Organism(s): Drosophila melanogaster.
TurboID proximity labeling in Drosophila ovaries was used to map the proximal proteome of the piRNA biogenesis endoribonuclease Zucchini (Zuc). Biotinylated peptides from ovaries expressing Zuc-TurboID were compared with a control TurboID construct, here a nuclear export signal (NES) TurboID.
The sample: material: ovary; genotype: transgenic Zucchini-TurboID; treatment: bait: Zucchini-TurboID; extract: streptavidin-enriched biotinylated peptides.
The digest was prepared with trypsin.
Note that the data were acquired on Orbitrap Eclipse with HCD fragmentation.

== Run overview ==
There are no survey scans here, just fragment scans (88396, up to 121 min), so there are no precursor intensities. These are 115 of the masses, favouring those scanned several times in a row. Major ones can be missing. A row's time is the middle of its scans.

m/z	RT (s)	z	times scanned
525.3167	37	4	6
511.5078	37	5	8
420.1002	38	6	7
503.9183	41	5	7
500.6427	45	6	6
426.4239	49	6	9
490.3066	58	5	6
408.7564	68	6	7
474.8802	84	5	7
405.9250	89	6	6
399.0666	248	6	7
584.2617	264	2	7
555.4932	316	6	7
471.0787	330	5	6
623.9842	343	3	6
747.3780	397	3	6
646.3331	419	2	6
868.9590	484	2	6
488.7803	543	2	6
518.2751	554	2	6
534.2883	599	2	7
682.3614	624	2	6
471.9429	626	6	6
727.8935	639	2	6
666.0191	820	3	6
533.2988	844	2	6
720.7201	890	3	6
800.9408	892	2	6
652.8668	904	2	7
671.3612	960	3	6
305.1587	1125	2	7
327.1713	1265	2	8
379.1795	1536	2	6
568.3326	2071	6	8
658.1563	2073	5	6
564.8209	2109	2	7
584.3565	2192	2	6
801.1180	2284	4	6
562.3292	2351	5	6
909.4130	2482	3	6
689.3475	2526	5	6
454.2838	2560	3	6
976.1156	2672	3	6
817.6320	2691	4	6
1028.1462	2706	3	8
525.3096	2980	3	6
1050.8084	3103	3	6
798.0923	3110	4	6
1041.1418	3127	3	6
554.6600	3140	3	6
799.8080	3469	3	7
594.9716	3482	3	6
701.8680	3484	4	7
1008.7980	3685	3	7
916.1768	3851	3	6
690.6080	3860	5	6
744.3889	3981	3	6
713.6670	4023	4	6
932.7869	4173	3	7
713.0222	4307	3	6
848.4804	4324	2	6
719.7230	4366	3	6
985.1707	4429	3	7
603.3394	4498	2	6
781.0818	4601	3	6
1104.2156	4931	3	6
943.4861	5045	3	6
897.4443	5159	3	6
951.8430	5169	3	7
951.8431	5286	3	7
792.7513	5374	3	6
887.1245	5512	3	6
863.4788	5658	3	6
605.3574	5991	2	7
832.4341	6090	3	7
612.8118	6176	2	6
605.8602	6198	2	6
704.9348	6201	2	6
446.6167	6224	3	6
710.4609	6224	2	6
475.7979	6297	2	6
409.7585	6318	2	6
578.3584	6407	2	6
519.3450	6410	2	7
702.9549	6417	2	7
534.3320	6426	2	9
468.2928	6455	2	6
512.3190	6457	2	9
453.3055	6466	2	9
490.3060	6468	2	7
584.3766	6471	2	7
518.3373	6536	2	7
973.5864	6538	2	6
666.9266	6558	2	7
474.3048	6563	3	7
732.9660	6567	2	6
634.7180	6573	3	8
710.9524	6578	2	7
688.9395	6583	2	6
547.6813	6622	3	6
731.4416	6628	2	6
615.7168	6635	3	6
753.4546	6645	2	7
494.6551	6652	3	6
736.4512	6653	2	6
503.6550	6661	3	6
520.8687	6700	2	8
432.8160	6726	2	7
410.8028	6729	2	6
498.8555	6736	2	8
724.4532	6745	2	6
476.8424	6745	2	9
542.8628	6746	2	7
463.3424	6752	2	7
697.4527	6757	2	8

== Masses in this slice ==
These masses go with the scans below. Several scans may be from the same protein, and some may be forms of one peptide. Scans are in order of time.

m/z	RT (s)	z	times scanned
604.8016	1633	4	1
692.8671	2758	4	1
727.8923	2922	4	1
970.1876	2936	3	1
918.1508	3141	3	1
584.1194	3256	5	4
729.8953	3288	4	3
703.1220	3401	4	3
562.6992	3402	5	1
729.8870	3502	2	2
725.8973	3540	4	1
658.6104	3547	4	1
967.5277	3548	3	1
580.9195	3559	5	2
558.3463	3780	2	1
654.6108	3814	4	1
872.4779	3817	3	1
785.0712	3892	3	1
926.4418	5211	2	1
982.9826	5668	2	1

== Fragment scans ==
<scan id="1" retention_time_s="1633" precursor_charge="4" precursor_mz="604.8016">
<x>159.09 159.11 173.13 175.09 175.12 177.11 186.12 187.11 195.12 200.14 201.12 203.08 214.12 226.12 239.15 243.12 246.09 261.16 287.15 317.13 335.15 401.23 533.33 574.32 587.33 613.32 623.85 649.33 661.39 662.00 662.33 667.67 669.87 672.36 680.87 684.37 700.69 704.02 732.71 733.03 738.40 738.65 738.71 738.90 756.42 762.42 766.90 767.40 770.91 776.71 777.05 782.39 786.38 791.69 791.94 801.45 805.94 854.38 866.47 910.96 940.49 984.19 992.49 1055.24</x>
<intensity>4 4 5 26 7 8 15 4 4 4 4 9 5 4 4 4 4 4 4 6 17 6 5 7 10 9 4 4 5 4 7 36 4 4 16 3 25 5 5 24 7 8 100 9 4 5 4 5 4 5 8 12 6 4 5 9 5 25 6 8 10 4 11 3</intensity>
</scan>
Fragment matches:
175.12 y1
335.15 y2
854.38 y6
613.32 y14^3
667.67 y15^3
700.69 y16^3
738.71 y17^3
782.39 y18^3
203.08 b2
317.13 b3
910.96 y14-NH3^2
992.49 y15-NH3^2
175.09 a2
186.12 int(NV-CO)
214.12 int(NV)
246.09 int(MN)
Candidates: {"AMNVYSEVKRRLDYQVEC(cam)R": "fairly confident"}
From: ATP synthase subunit b, mitochondrial (ATPsynB, Q94516)

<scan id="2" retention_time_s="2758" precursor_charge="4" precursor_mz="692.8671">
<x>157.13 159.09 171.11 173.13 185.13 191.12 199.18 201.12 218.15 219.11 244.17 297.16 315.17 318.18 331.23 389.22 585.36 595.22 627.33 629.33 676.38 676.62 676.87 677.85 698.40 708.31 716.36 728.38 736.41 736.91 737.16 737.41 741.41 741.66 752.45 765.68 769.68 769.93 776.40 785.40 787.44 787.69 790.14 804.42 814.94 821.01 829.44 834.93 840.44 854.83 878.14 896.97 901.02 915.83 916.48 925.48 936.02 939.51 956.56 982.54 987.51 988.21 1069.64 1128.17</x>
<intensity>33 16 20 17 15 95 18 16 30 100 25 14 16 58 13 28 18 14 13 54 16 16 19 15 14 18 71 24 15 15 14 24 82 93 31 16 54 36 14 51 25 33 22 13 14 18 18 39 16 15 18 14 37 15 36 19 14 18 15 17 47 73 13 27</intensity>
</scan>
Fragment matches:
629.33 y5
315.17 y5^2
716.36 y6
829.44 y7
916.48 y8
987.51 y9
814.94 y15^2
201.12 b2
840.44 b7
627.33 b10^2
677.85 b11^2
728.38 b12^2
785.40 b13^2
834.93 b14^2
776.40 b13-H2O^2
173.13 a2
676.87 prec-CH4SO^4
159.09 W immonium
Candidates: {"LSQKHM(ox)VNWITTNVLASISPQQEK": "confident"}
From: ATP synthase subunit b, mitochondrial (ATPsynB, Q94516)

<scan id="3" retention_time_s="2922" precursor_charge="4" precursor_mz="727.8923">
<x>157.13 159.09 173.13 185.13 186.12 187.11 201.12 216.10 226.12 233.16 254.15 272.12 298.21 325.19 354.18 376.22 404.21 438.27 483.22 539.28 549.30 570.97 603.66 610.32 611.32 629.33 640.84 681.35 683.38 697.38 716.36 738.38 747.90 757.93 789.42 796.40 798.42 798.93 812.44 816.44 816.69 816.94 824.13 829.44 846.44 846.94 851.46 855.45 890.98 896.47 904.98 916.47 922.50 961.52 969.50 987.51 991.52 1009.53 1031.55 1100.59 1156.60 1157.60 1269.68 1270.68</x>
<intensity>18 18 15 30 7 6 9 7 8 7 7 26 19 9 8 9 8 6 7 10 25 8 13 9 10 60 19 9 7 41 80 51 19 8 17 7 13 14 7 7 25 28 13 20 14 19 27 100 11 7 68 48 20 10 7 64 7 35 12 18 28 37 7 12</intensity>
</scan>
Compared with scan 2, the neutral mass is about 140.10 Da heavier. Shared peaks include that scan's y5, y6, y7, y8 and y9. Shifted by that mass, divided by the ion's charge: that scan's b10^2 to 697.38 (b11^2 here), b11^2 to 747.90 (b12^2 here), b12^2 to 798.42 (b13^2 here), b13^2 to 855.45 (b14^2 here), b14^2 to 904.98 (b15^2 here).
Fragment matches:
404.21 y3
629.33 y5
716.36 y6
829.44 y7
916.47 y8
987.51 y9
1100.59 y10
640.84 b10^2
697.38 b11^2
747.90 b12^2
798.42 b13^2
855.45 b14^2
904.98 b15^2
603.66 b15^3
961.52 b16^2
611.32 y5-H2O
969.50 y9-H2O
539.28 b9-NH3^2
789.42 b13-H2O^2
846.44 b14-H2O^2
846.94 b14-NH3^2
896.47 b15-NH3^2
1031.55 b18-H2O^2
157.13 int(LA-CO)
173.13 int(LS-CO)
185.13 int(LA)
201.12 int(LS)
216.10 int(SQ)
226.12 int(PQ)
354.18 int(PQQ)
483.22 int(PQQE)
159.09 W immonium
798.93 b13^2+i
Candidates: {"RLSQKHMVNWITTNVLASISPQQEK": "confident"}
From: ATP synthase subunit b, mitochondrial (ATPsynB, Q94516)

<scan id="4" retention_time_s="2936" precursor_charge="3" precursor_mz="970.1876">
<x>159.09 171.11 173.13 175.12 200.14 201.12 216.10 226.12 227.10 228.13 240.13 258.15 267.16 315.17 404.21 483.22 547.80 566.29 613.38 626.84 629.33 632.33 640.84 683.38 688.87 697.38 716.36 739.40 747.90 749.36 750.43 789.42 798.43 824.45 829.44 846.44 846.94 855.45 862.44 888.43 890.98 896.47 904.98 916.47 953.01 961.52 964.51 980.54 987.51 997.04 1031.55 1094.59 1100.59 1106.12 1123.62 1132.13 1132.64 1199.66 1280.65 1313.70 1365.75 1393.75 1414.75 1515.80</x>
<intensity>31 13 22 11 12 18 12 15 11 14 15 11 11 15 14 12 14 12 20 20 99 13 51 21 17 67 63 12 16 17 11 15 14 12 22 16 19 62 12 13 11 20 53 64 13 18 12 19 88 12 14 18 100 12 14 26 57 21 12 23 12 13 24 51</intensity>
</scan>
Same neutral mass as scan 3, at another charge and at about the same time. The peaks in common include that scan's b16^2, y3, y5, y6, y7, y8, y9 and y10.
Fragment matches:
404.21 y3
629.33 y5
315.17 y5^2
716.36 y6
829.44 y7
916.47 y8
987.51 y9
1100.59 y10
1199.66 y11
1313.70 y12
1414.75 y13
1515.80 y14
613.38 b5
750.43 b6
980.54 b8
1094.59 b9
547.80 b9^2
640.84 b10^2
1393.75 b11
697.38 b11^2
747.90 b12^2
798.43 b13^2
855.45 b14^2
904.98 b15^2
961.52 b16^2
997.04 b17^2
258.15 y2-H2O
632.33 b10-NH3^2
688.87 b11-NH3^2
739.40 b12-NH3^2
789.42 b13-H2O^2
846.44 b14-H2O^2
846.94 b14-NH3^2
896.47 b15-NH3^2
953.01 b16-NH3^2
1031.55 b18-H2O^2
1365.75 a11
964.51 prec-NH3^3
173.13 int(LS-CO)
201.12 int(LS)
216.10 int(SQ)
226.12 int(PQ)
483.22 int(PQQE)
159.09 W immonium
Candidates: {"RLSQKHMVNWITTNVLASISPQQEK": "confident"}
From: ATP synthase subunit b, mitochondrial (ATPsynB, Q94516)

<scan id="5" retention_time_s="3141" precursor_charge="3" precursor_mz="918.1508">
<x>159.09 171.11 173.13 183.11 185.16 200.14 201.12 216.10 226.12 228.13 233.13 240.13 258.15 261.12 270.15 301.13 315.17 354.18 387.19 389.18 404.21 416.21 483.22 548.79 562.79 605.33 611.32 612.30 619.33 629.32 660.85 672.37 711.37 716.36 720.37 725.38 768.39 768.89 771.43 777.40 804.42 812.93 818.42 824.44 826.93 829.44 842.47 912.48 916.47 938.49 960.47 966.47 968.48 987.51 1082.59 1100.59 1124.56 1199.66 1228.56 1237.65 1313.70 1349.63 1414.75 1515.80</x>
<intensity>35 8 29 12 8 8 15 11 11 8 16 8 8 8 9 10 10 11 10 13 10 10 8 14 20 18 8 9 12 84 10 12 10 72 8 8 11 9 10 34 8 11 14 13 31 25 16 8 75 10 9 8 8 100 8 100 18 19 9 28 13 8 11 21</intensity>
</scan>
Relative to scan 2, the neutral mass is about 16.01 Da lighter. Recurring here: that scan's b2, y5, y5^2, y6, y7, y8 and y9. Moved by the same mass, divided by the ion's charge: that scan's b7 to 824.44, b10^2 to 619.33, b12^2 to 720.37, b13^2 to 777.40, b14^2 to 826.93.
Fragment matches:
404.21 y3
629.32 y5
315.17 y5^2
716.36 y6
829.44 y7
916.47 y8
987.51 y9
1100.59 y10
1199.66 y11
1313.70 y12
1414.75 y13
1515.80 y14
201.12 b2
725.38 b6
824.44 b7
938.49 b8
1124.56 b9
562.79 b9^2
1237.65 b10
619.33 b10^2
720.37 b12^2
777.40 b13^2
826.93 b14^2
258.15 y2-H2O
387.19 y3-NH3
611.32 y5-H2O
612.30 y5-NH3
1082.59 y10-H2O
183.11 b2-H2O
660.85 b11-H2O^2
711.37 b12-H2O^2
768.39 b13-H2O^2
768.89 b13-NH3^2
818.42 b14-NH3^2
173.13 a2
912.48 prec-NH3^3
216.10 int(SQ)
226.12 int(PQ)
301.13 int(NW)
354.18 int(PQQ)
416.21 int(TTNV)
483.22 int(PQQE)
159.09 W immonium
Candidates: {"LSQKHMVNWITTNVLASISPQQEK": "confident"}
From: ATP synthase subunit b, mitochondrial (ATPsynB, Q94516)

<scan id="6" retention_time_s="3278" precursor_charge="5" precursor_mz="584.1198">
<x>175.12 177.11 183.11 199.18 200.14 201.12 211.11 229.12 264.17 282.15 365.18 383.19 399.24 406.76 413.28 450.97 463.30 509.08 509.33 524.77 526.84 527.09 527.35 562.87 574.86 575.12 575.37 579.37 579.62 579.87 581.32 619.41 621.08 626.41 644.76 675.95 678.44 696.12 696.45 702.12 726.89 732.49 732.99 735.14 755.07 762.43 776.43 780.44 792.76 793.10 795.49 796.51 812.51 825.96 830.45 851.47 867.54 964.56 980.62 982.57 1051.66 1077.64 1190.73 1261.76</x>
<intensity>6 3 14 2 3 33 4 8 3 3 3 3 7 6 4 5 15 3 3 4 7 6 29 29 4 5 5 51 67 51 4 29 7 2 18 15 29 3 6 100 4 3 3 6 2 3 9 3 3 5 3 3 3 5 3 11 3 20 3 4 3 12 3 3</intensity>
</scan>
Fragment matches:
175.12 y1
830.45 y14^2
755.07 y19^3
792.76 y20^3
793.10 y20^3+i
Candidates: {"ADGALLLM(ox)EAKKENIALQLEAAFRER": "tentative"}
From: ATP synthase subunit b, mitochondrial (ATPsynB, Q94516), if the peptide is right

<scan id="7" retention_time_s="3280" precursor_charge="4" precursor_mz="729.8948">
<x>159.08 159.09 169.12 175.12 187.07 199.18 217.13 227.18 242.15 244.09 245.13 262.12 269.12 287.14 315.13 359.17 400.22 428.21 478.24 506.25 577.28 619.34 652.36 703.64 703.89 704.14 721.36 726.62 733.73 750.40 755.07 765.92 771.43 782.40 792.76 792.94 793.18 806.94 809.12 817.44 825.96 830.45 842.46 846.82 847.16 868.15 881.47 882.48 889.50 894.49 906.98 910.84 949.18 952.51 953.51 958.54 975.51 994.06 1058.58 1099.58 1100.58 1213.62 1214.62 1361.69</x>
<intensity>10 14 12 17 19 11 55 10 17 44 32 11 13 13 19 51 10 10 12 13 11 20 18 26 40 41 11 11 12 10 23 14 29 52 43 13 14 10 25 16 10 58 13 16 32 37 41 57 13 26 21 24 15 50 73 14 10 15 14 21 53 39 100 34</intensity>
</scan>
Fragment matches:
175.12 y1
652.36 y11^2
765.92 y13^2
894.49 y15^2
958.54 y16^2
994.06 y17^2
1058.58 y18^2
755.07 y19^3
792.76 y20^3
868.15 y22^3
910.84 y24^3
949.18 y25^3
187.07 b2
244.09 b3
315.13 b4
428.21 b5
287.14 y2-NH3
159.08 a2
400.22 a5
242.15 int(GAL)
Candidates: {"ADGALLLM(ox)EAKKENIALQLEAAFRER": "confident"}
From: ATP synthase subunit b, mitochondrial (ATPsynB, Q94516)

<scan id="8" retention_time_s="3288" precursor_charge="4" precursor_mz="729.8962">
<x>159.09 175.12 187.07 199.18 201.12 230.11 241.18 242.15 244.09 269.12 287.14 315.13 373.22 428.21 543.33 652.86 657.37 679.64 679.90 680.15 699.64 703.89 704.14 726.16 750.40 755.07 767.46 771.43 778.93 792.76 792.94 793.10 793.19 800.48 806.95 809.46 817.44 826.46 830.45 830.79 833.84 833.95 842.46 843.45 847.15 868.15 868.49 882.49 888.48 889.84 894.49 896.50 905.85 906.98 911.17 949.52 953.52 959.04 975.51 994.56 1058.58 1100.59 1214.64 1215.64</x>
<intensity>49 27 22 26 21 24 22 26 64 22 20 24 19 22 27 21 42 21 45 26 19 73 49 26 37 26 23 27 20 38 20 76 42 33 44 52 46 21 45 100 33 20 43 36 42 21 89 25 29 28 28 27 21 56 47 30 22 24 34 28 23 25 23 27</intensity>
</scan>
The same precursor as scan 7 and at about the same time. The peaks in common include scan 7's b4, b5, y1, y15^2, y18^2, y19^3, y20^3 and y22^3.
Fragment matches:
175.12 y1
830.45 y14^2
894.49 y15^2
1058.58 y18^2
755.07 y19^3
792.76 y20^3
868.15 y22^3
187.07 b2
244.09 b3
315.13 b4
428.21 b5
287.14 y2-NH3
833.95 b16-H2O^2
242.15 int(GAL)
793.10 y20^3+i
Candidates: {"ADGALLLM(ox)EAKKENIALQLEAAFRER": "fairly confident"}
From: ATP synthase subunit b, mitochondrial (ATPsynB, Q94516)

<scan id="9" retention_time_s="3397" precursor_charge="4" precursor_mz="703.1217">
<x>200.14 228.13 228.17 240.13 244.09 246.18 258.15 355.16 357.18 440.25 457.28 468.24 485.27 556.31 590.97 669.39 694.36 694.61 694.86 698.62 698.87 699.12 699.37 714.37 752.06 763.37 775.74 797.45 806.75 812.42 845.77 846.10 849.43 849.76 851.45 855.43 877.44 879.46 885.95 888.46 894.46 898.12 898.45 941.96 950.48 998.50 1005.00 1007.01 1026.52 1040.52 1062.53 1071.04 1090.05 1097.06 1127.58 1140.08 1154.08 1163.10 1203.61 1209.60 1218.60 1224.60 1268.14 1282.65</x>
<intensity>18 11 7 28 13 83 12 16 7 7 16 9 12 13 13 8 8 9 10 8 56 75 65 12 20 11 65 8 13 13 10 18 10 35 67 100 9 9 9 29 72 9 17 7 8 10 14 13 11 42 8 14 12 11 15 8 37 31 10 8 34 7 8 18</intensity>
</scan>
Fragment matches:
246.18 y2
1040.52 y9
885.95 y15^2
590.97 y15^3
950.48 y16^2
1007.01 y17^2
1071.04 y18^2
714.37 y18^3
1127.58 y19^2
752.06 y19^3
1163.10 y20^2
775.74 y20^3
851.45 y22^3
894.46 y23^3
258.15 b2
485.27 b4
556.31 b5
669.39 b6
797.45 b7
812.42 b21^3
1282.65 b22^2
855.43 b22^3
888.46 b23^3
228.17 y2-H2O
877.44 y15-NH3^2
941.96 y16-NH3^2
998.50 y17-NH3^2
1062.53 y18-NH3^2
240.13 b2-H2O
355.16 b3-NH3
468.24 b4-NH3
1209.60 b21-NH3^2
457.28 a4
698.62 prec-H2O^4
698.87 prec-NH3^4
200.14 int(NI-CO)
228.13 int(NI)
244.09 int(EN)
357.18 int(ENI)
699.12 prec-NH3^4+i
699.37 prec-NH3^4+2i
Candidates: {"KENIALQLEAAFRERAMNVYSEVK": "confident"}
From: ATP synthase subunit b, mitochondrial (ATPsynB, Q94516)

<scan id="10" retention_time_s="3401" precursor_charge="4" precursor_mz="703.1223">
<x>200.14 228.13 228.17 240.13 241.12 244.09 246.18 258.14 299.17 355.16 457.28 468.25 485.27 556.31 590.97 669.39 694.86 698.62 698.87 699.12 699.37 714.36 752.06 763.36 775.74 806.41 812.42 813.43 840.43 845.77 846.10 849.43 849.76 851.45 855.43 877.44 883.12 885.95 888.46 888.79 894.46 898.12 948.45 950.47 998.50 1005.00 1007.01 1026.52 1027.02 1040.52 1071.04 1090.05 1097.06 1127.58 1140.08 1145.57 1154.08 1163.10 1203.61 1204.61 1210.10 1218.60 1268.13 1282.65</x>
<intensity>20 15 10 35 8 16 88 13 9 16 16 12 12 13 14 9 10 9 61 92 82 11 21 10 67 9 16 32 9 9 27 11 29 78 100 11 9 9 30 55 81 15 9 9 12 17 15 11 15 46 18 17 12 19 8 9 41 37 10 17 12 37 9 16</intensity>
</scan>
The same precursor as scan 9 and at about the same time. Shared peaks include that scan's y18^2, y18^3, y19^2, y19^3, y20^2, y20^3, y22^3 and y23^3.
Fragment matches:
246.18 y2
1040.52 y9
885.95 y15^2
590.97 y15^3
950.47 y16^2
1007.01 y17^2
1071.04 y18^2
714.36 y18^3
1127.58 y19^2
752.06 y19^3
1163.10 y20^2
775.74 y20^3
813.43 y21^3
851.45 y22^3
894.46 y23^3
258.14 b2
485.27 b4
556.31 b5
669.39 b6
812.42 b21^3
1282.65 b22^2
855.43 b22^3
888.46 b23^3
228.17 y2-H2O
877.44 y15-NH3^2
998.50 y17-NH3^2
240.13 b2-H2O
241.12 b2-NH3
355.16 b3-NH3
468.25 b4-NH3
457.28 a4
698.62 prec-H2O^4
698.87 prec-NH3^4
200.14 int(NI-CO)
228.13 int(NI)
244.09 int(EN)
299.17 int(NIA)
699.12 prec-NH3^4+i
699.37 prec-NH3^4+2i
888.79 b23^3+i
Candidates: {"KENIALQLEAAFRERAMNVYSEVK": "confident"}
From: ATP synthase subunit b, mitochondrial (ATPsynB, Q94516)

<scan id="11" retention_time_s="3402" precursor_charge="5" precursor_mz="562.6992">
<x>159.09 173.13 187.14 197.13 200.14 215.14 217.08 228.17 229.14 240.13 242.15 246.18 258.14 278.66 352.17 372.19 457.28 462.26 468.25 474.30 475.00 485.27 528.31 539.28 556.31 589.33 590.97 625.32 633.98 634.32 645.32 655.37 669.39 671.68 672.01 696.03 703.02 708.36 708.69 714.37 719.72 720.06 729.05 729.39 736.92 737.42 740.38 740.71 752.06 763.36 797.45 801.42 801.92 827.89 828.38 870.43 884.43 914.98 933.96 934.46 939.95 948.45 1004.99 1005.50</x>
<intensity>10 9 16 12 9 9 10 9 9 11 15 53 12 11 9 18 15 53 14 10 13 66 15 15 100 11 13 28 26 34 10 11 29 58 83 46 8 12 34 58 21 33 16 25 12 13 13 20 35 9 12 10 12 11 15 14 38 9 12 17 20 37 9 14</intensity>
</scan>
The same neutral mass as scan 10, at another charge and at about the same time. Shared peaks include scan 10's b2, b4, b5, b6, y2, y15^3, y18^3 and y19^3.
Fragment matches:
246.18 y2
462.26 y4
625.32 y5
590.97 y15^3
633.98 y16^3
671.68 y17^3
714.37 y18^3
752.06 y19^3
258.14 b2
372.19 b3
485.27 b4
556.31 b5
278.66 b5^2
669.39 b6
797.45 b7
696.03 b18^3
729.05 b19^3
228.17 y2-H2O
240.13 b2-H2O
468.25 b4-NH3
539.28 b5-NH3
457.28 a4
528.31 a5
217.08 int(SE)
242.15 int(LQ)
634.32 y16^3+i
672.01 y17^3+i
729.39 b19^3+i
Candidates: {"KENIALQLEAAFRERAMNVYSEVK": "confident"}
From: ATP synthase subunit b, mitochondrial (ATPsynB, Q94516)

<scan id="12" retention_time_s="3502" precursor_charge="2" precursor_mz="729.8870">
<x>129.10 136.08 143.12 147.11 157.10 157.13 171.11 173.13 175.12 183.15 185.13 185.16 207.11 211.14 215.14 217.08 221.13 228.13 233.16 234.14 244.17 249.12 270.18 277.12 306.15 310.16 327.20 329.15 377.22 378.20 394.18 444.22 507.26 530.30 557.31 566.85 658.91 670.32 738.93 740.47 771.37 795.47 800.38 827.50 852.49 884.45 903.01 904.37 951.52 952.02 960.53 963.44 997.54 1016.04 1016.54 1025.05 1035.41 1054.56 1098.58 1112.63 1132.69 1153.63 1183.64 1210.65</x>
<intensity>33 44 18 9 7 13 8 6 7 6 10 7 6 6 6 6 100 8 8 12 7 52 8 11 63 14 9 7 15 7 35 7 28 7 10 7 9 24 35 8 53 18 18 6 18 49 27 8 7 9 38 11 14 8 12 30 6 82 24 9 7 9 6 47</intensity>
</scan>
Fragment matches:
147.11 y1
234.14 y2
394.18 y3
507.26 y4
670.32 y5
771.37 y6
884.45 y7
997.54 y8
1054.56 y9
1153.63 y10
1210.65 y11
249.12 b2
306.15 b3
129.10 y1-H2O
444.22 b5-H2O
557.31 b6-H2O
221.13 a2
143.12 int(GL-CO)
157.10 int(GV)
171.11 int(GL)
215.14 int(IT)
270.18 int(VGL)
327.20 int(GVGL)
378.20 int(ITY)
136.08 Y immonium
Candidates: {"TFGVGLITYLC(cam)SK": "confident"}
From: ATP synthase subunit b, mitochondrial (ATPsynB, Q94516)

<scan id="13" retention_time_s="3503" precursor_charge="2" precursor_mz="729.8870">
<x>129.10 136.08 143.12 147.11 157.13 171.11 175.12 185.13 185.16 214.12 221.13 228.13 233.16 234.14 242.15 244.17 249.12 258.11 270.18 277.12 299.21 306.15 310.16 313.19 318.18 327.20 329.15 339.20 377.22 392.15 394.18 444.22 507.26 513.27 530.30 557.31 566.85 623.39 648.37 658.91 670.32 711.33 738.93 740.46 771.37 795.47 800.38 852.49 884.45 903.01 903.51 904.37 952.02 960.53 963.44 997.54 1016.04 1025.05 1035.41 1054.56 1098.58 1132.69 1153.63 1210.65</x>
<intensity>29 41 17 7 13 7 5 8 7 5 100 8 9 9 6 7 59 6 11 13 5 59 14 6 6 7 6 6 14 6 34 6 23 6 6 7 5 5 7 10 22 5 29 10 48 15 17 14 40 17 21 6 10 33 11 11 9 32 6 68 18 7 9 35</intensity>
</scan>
Same precursor as scan 12 and at about the same time. The peaks in common include that scan's y4, y5, y6, y7, y8, y9, y10 and y11.
Fragment matches:
147.11 y1
234.14 y2
394.18 y3
507.26 y4
670.32 y5
771.37 y6
884.45 y7
997.54 y8
1054.56 y9
1153.63 y10
1210.65 y11
249.12 b2
306.15 b3
129.10 y1-H2O
444.22 b5-H2O
557.31 b6-H2O
221.13 a2
143.12 int(GL-CO)
171.11 int(GL)
214.12 int(GVG)
270.18 int(VGL)
327.20 int(GVGL)
136.08 Y immonium
Candidates: {"TFGVGLITYLC(cam)SK": "confident"}
From: ATP synthase subunit b, mitochondrial (ATPsynB, Q94516)

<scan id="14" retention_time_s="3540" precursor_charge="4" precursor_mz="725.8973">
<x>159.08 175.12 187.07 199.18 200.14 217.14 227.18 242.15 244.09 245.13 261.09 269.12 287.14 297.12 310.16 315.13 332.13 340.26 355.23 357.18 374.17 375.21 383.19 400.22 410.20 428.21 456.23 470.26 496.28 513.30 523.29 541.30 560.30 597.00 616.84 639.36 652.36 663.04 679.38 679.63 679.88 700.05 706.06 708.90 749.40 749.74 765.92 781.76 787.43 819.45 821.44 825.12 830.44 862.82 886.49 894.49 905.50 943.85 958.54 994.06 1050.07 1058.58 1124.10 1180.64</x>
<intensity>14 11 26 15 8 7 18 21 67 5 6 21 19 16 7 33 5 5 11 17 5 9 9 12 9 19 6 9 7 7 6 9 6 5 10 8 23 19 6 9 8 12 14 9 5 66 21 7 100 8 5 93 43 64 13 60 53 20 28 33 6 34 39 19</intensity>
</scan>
Against scan 7, the neutral mass is about 15.99 Da lighter. Shared peaks include scan 7's b5, y1, y11^2, y13^2, y15^2, y16^2, y17^2 and y18^2. Moved by the same mass, divided by the ion's charge: that scan's y19^3 to 749.74, y20^3 to 787.43, y22^3 to 862.82, y24^3 to 905.50, y25^3 to 943.85.
Fragment matches:
175.12 y1
749.40 y6
375.21 y6^2
496.28 y8^2
560.30 y9^2
616.84 y10^2
652.36 y11^2
708.90 y12^2
765.92 y13^2
830.44 y14^2
894.49 y15^2
958.54 y16^2
639.36 y16^3
994.06 y17^2
663.04 y17^3
1058.58 y18^2
706.06 y18^3
1124.10 y19^2
749.74 y19^3
1180.64 y20^2
787.43 y20^3
825.12 y21^3
862.82 y22^3
886.49 y23^3
905.50 y24^3
679.38 y24^4
943.85 y25^3
187.07 b2
244.09 b3
315.13 b4
428.21 b5
541.30 b6
287.14 y2-NH3
821.44 y14-H2O^2
1050.07 y18-NH3^2
297.12 b4-H2O
410.20 b5-H2O
523.29 b6-H2O
159.08 a2
400.22 a5
513.30 a6
199.18 int(LL-CO)
200.14 int(AK)
217.14 int(LM-CO)
227.18 int(LL)
242.15 int(LQ)
245.13 int(LM)
261.09 int(ME)
332.13 int(MEA)
340.26 int(LLL)
355.23 int(LQL)
357.18 int(ENI)
374.17 int(LME)
679.63 y24^4+i
679.88 y24^4+2i
Candidates: {"ADGALLLMEAKKENIALQLEAAFRER": "confident"}
From: ATP synthase subunit b, mitochondrial (ATPsynB, Q94516)

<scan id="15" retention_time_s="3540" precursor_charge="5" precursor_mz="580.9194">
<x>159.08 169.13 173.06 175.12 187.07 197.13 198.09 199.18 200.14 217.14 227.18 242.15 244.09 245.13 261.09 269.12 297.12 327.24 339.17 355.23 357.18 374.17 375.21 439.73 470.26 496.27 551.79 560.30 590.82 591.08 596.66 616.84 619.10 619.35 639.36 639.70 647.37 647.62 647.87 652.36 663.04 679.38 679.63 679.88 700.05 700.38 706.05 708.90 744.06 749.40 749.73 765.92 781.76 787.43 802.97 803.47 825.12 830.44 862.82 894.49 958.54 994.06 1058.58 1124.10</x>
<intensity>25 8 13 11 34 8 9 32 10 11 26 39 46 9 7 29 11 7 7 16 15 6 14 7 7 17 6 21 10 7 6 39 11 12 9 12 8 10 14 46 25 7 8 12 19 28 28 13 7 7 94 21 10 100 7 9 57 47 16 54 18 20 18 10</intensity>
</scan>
The same neutral mass as scan 14, in a different charge state and at about the same time. The peaks in common include scan 14's y17^3, y18^2, y18^3, y19^2, y19^3, y20^3, y21^3 and y22^3.
Fragment matches:
175.12 y1
749.40 y6
375.21 y6^2
439.73 y7^2
496.27 y8^2
560.30 y9^2
616.84 y10^2
652.36 y11^2
708.90 y12^2
765.92 y13^2
830.44 y14^2
894.49 y15^2
596.66 y15^3
958.54 y16^2
639.36 y16^3
994.06 y17^2
663.04 y17^3
1058.58 y18^2
706.05 y18^3
1124.10 y19^2
749.73 y19^3
787.43 y20^3
825.12 y21^3
862.82 y22^3
187.07 b2
244.09 b3
551.79 y9-NH3^2
700.38 y12-NH3^2
297.12 b4-H2O
159.08 a2
173.06 int(DG)
199.18 int(LL-CO)
200.14 int(AK)
217.14 int(LM-CO)
227.18 int(LL)
242.15 int(LQ)
245.13 int(LM)
261.09 int(ME)
339.17 int(ENI-H2O)
355.23 int(LQL)
357.18 int(ENI)
374.17 int(LME)
639.70 y16^3+i
Candidates: {"ADGALLLMEAKKENIALQLEAAFRER": "confident"}
From: ATP synthase subunit b, mitochondrial (ATPsynB, Q94516)

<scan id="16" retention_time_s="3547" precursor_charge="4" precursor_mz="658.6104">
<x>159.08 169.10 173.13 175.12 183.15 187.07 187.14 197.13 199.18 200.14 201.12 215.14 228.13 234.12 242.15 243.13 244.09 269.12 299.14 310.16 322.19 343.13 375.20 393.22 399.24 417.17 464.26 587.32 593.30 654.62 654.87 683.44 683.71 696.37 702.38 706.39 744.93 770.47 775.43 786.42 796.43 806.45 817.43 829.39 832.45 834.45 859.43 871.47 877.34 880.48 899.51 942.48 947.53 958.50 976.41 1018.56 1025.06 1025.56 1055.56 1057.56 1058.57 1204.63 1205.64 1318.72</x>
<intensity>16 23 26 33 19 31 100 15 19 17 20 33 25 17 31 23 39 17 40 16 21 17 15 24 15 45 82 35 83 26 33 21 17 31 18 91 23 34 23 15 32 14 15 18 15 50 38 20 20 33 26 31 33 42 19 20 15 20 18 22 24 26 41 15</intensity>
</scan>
Against scan 7, the neutral mass is about 285.14 Da lighter. The peaks in common include scan 7's b2, b3 and y1.
Fragment matches:
175.12 y1
322.19 y2
393.22 y3
464.26 y4
593.30 y5
706.39 y6
834.45 y7
947.53 y8
1018.56 y9
187.07 b2
244.09 b3
817.43 y7-NH3
159.08 a2
242.15 int(GAL)
Candidates: {"ADGALLLM(ox)EAKKENIALQLEAAFR": "fairly confident"}
From: ATP synthase subunit b, mitochondrial (ATPsynB, Q94516)

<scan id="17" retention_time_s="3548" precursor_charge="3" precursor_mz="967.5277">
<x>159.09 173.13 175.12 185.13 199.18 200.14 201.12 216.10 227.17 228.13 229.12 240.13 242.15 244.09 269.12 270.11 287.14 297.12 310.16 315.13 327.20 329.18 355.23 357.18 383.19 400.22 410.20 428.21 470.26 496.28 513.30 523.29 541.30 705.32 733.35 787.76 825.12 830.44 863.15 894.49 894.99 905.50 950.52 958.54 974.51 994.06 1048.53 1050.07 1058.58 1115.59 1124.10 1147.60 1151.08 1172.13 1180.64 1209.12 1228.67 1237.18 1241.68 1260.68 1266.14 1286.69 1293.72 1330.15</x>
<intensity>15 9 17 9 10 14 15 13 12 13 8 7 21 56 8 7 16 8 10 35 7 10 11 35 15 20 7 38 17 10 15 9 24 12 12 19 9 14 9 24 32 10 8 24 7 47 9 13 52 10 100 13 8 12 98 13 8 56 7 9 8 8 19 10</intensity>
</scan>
Same neutral mass as scan 15, in a different charge state and at about the same time. Recurring here: that scan's b3, y1, y14^2, y15^2, y16^2, y17^2, y18^2 and y19^2.
Fragment matches:
175.12 y1
830.44 y14^2
894.49 y15^2
958.54 y16^2
994.06 y17^2
1058.58 y18^2
1124.10 y19^2
1180.64 y20^2
1237.18 y21^2
1293.72 y22^2
905.50 y24^3
244.09 b3
315.13 b4
428.21 b5
541.30 b6
1241.68 b12
287.14 y2-NH3
974.51 y8-NH3
1286.69 y11-NH3
1050.07 y18-NH3^2
1115.59 y19-NH3^2
1172.13 y20-NH3^2
1228.67 y21-NH3^2
297.12 b4-H2O
410.20 b5-H2O
523.29 b6-H2O
216.10 a3
400.22 a5
513.30 a6
185.13 int(AL)
199.18 int(LL-CO)
200.14 int(AK)
227.17 int(LL)
228.13 int(NI)
242.15 int(LQ)
329.18 int(EAK)
355.23 int(LQL)
357.18 int(ENI)
894.99 y15^2+i
Candidates: {"ADGALLLMEAKKENIALQLEAAFRER": "confident"}
From: ATP synthase subunit b, mitochondrial (ATPsynB, Q94516)

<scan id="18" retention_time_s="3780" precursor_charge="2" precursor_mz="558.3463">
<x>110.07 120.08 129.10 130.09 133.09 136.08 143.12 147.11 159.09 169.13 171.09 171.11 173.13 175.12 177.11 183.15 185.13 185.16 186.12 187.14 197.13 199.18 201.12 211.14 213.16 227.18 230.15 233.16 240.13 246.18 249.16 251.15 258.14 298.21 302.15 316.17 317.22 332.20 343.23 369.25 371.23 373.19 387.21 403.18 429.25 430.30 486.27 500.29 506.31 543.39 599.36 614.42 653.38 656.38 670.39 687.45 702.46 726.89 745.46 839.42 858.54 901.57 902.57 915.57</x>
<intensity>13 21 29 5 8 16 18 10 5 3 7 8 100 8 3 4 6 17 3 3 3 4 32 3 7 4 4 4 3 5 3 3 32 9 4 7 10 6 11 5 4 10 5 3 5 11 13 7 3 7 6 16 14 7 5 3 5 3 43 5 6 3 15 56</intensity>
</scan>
Fragment matches:
147.11 y1
246.18 y2
317.22 y3
430.30 y4
543.39 y5
614.42 y6
745.46 y7
858.54 y8
915.57 y9
201.12 b2
258.14 b3
371.23 b4
129.10 y1-H2O
130.09 y1-NH3
240.13 b3-H2O
173.13 a2
230.15 a3
343.23 a4
143.12 int(LG-CO)
171.11 int(LG)
185.13 int(AI)
199.18 int(II-CO)
227.18 int(II)
298.21 int(AII)
302.15 int(GIM)
316.17 int(IMA)
369.25 int(AIIA)
373.19 int(GIMA)
429.25 int(IMAI)
Candidates: {"SLGIMAIIAVK": "confident"}
From: ATP synthase subunit b, mitochondrial (ATPsynB, Q94516)

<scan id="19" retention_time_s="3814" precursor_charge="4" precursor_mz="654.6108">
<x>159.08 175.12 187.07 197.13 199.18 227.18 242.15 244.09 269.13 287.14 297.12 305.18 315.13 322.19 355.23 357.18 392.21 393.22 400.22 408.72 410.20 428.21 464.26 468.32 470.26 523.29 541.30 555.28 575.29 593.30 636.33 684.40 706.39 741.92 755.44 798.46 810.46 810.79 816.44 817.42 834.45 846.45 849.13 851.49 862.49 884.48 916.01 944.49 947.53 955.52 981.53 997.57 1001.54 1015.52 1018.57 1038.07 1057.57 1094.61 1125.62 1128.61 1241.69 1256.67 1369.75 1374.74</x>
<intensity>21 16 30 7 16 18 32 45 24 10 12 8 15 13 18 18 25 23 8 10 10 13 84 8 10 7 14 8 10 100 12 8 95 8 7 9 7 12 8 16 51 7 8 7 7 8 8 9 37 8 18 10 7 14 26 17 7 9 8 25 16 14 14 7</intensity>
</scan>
Compared with scan 16, the neutral mass is about 16.00 Da lighter. Shared peaks include scan 16's y2, y3, y4, y5, y6, y7, y8 and y9.
Fragment matches:
175.12 y1
322.19 y2
393.22 y3
464.26 y4
593.30 y5
706.39 y6
834.45 y7
947.53 y8
1018.57 y9
1374.74 y12
851.49 y15^2
916.01 y16^2
981.53 y17^2
1038.07 y18^2
1094.61 y19^2
810.46 y22^3
187.07 b2
244.09 b3
315.13 b4
428.21 b5
541.30 b6
1241.69 b12
955.52 b18^2
575.29 y5-H2O
816.44 y7-H2O
817.42 y7-NH3
408.72 y7-H2O^2
1001.54 y9-NH3
297.12 b4-H2O
410.20 b5-H2O
523.29 b6-H2O
159.08 a2
287.14 a4
400.22 a5
199.18 int(LL-CO)
227.18 int(LL)
242.15 int(LQ)
355.23 int(LQL)
357.18 int(ENI)
810.79 y22^3+i
Candidates: {"ADGALLLMEAKKENIALQLEAAFR": "confident"}
From: ATP synthase subunit b, mitochondrial (ATPsynB, Q94516)

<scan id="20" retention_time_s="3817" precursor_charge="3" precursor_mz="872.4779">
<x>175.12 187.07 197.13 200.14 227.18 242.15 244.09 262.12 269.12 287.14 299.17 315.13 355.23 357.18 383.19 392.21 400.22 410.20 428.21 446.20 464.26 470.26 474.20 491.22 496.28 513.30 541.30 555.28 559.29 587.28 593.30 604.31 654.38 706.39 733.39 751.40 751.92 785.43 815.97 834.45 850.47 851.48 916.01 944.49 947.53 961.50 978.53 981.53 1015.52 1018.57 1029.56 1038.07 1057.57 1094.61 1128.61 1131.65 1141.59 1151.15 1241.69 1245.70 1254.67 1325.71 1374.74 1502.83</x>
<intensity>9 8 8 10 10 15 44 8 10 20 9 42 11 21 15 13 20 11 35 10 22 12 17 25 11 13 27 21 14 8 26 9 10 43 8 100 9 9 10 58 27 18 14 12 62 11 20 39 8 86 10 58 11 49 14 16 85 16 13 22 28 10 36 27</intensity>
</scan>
The same neutral mass as scan 19, in a different charge state and at about the same time. Recurring here: that scan's y8, y9, y12, y15^2, y16^2, y17^2, y18^2 and y19^2.
Fragment matches:
175.12 y1
464.26 y4
593.30 y5
706.39 y6
834.45 y7
947.53 y8
1018.57 y9
1131.65 y10
1245.70 y11
1374.74 y12
1502.83 y13
751.92 y13^2
815.97 y14^2
851.48 y15^2
916.01 y16^2
981.53 y17^2
1038.07 y18^2
1094.61 y19^2
1151.15 y20^2
187.07 b2
244.09 b3
315.13 b4
428.21 b5
541.30 b6
654.38 b7
1241.69 b12
1029.56 y18-NH3^2
410.20 b5-H2O
287.14 a4
400.22 a5
513.30 a6
200.14 int(AK)
227.18 int(LL)
242.15 int(LQ)
299.17 int(NIA)
355.23 int(LQL)
357.18 int(ENI)
Candidates: {"ADGALLLMEAKKENIALQLEAAFR": "confident"}
From: ATP synthase subunit b, mitochondrial (ATPsynB, Q94516)

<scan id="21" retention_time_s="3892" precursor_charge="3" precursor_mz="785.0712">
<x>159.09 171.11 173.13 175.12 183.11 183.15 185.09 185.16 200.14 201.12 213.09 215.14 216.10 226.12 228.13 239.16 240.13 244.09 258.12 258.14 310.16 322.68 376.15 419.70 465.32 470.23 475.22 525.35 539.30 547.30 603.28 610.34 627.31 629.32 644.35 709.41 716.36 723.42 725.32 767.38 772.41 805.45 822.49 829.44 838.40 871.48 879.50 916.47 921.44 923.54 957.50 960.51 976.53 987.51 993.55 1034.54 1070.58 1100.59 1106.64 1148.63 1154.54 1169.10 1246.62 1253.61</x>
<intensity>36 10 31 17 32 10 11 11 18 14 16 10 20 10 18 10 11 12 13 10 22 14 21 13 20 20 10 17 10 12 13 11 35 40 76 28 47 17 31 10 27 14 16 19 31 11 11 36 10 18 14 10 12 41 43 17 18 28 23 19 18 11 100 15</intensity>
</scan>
Fragment matches:
629.32 y5
716.36 y6
829.44 y7
916.47 y8
987.51 y9
1100.59 y10
725.32 b5
838.40 b6
419.70 b6^2
470.23 b7^2
1154.54 b9
1253.61 b10
627.31 b10^2
258.14 y2-H2O
258.12 y4-NH3^2
921.44 b7-H2O
159.09 W immonium
Candidates: {"H(cam)MVNWITTNVLASISPQQEK": "tentative", "(cam)-HMVNWITTNVLASISPQQEK": "doubtful", "HM(cam)VNWITTNVLASISPQQEK": "doubtful"}
The doubt is over which residue is modified.
From: ATP synthase subunit b, mitochondrial (ATPsynB, Q94516), if the peptide is right

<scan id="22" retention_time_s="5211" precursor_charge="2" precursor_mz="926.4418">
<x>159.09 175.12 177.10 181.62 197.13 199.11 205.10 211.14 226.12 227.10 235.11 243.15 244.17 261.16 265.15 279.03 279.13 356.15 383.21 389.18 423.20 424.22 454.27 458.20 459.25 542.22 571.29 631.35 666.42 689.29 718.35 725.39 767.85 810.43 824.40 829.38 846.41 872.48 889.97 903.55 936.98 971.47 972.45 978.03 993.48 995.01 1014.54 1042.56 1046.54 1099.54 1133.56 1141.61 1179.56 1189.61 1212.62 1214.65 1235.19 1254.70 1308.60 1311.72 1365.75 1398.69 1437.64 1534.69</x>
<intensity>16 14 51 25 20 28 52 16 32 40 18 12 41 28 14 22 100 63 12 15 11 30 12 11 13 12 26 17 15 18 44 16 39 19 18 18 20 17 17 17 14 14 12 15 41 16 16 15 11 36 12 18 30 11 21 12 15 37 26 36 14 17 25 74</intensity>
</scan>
Fragment matches:
261.16 y2
424.22 y3
571.29 y4
718.35 y5
846.41 y6
993.48 y7
1179.56 y8
1308.60 y9
1437.64 y10
1534.69 y11
767.85 y11^2
824.40 y12^2
205.10 b2
243.15 y2-H2O
829.38 y6-NH3
177.10 a2
356.15 int(PEE)
423.20 int(FQF)
542.22 int(PEEW)
689.29 int(PEEWF)
159.09 W immonium
Candidates: {"GFLPEEWFQFFYNK": "confident"}
From: ATP synthase subunit b, mitochondrial (ATPsynB, Q94516)

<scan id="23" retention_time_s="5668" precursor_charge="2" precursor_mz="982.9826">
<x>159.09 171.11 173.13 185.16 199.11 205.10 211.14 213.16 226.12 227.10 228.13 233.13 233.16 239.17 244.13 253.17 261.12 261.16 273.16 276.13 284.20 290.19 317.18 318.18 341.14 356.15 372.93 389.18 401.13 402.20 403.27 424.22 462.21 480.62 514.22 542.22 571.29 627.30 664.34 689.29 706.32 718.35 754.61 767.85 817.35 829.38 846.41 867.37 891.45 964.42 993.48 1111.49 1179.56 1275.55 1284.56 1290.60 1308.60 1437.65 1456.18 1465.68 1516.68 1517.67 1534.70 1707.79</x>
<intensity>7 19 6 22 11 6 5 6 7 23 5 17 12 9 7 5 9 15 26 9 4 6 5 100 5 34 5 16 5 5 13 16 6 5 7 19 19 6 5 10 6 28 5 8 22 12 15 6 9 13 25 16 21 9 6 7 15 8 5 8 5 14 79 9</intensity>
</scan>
Relative to scan 22, the neutral mass is about 113.08 Da heavier. Recurring here: that scan's y5, y6, y7, y8, y9, y10, y11 and y11^2. Moved by the same mass: scan 22's b2 to 318.18 (b3 here).
Fragment matches:
261.16 y2
424.22 y3
571.29 y4
718.35 y5
846.41 y6
993.48 y7
1179.56 y8
1308.60 y9
1437.65 y10
1534.70 y11
767.85 y11^2
171.11 b2
318.18 b3
244.13 y2-NH3
829.38 y6-NH3
1290.60 y9-H2O
1516.68 y11-H2O
1517.67 y11-NH3
290.19 a3
199.11 int(PE-CO)
205.10 int(GF)
211.14 int(LP)
227.10 int(PE)
276.13 int(FQ)
356.15 int(PEE)
462.21 int(WFQ)
542.22 int(PEEW)
689.29 int(PEEWF)
817.35 int(PEEWFQ)
159.09 W immonium
Candidates: {"LGFLPEEWFQFFYNK": "confident"}
From: ATP synthase subunit b, mitochondrial (ATPsynB, Q94516)

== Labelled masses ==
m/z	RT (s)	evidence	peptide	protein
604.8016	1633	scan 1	AMNVYSEVKRRLDYQVEC(cam)R	ATPsynB
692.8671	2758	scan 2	LSQKHM(ox)VNWITTNVLASISPQQEK	ATPsynB
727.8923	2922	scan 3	RLSQKHMVNWITTNVLASISPQQEK	ATPsynB
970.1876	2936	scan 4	RLSQKHMVNWITTNVLASISPQQEK	ATPsynB
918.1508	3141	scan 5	LSQKHMVNWITTNVLASISPQQEK	ATPsynB
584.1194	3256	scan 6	ADGALLLM(ox)EAKKENIALQLEAAFRER (uncertain)	ATPsynB, if the peptide is right
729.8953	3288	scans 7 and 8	ADGALLLM(ox)EAKKENIALQLEAAFRER	ATPsynB
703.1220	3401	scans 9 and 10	KENIALQLEAAFRERAMNVYSEVK	ATPsynB
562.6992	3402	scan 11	KENIALQLEAAFRERAMNVYSEVK	ATPsynB
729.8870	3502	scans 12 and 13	TFGVGLITYLC(cam)SK	ATPsynB
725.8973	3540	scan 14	ADGALLLMEAKKENIALQLEAAFRER	ATPsynB
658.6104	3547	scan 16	ADGALLLM(ox)EAKKENIALQLEAAFR	ATPsynB
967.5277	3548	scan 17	ADGALLLMEAKKENIALQLEAAFRER	ATPsynB
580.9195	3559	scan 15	ADGALLLMEAKKENIALQLEAAFRER	ATPsynB
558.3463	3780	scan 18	SLGIMAIIAVK	ATPsynB
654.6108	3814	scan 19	ADGALLLMEAKKENIALQLEAAFR	ATPsynB
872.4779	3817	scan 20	ADGALLLMEAKKENIALQLEAAFR	ATPsynB
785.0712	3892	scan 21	H(cam)MVNWITTNVLASISPQQEK (only a guess)	ATPsynB, if the peptide is right
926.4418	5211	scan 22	GFLPEEWFQFFYNK	ATPsynB
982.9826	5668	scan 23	LGFLPEEWFQFFYNK	ATPsynB

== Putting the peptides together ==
- Scans 1, 2, 3, 4, 5, 7, 8, 9, 10, 11, 12, 13, 14, 15, 16, 17, 18, 19, 20, 22 and 23: 10 peptides of ATP synthase subunit b, mitochondrial (ATPsynB, Q94516). These scans cover residues 46-60, 68-80, 94-104, 150-194 and 199-223 of its 243 residues. Scans 6 and 21 may belong here too.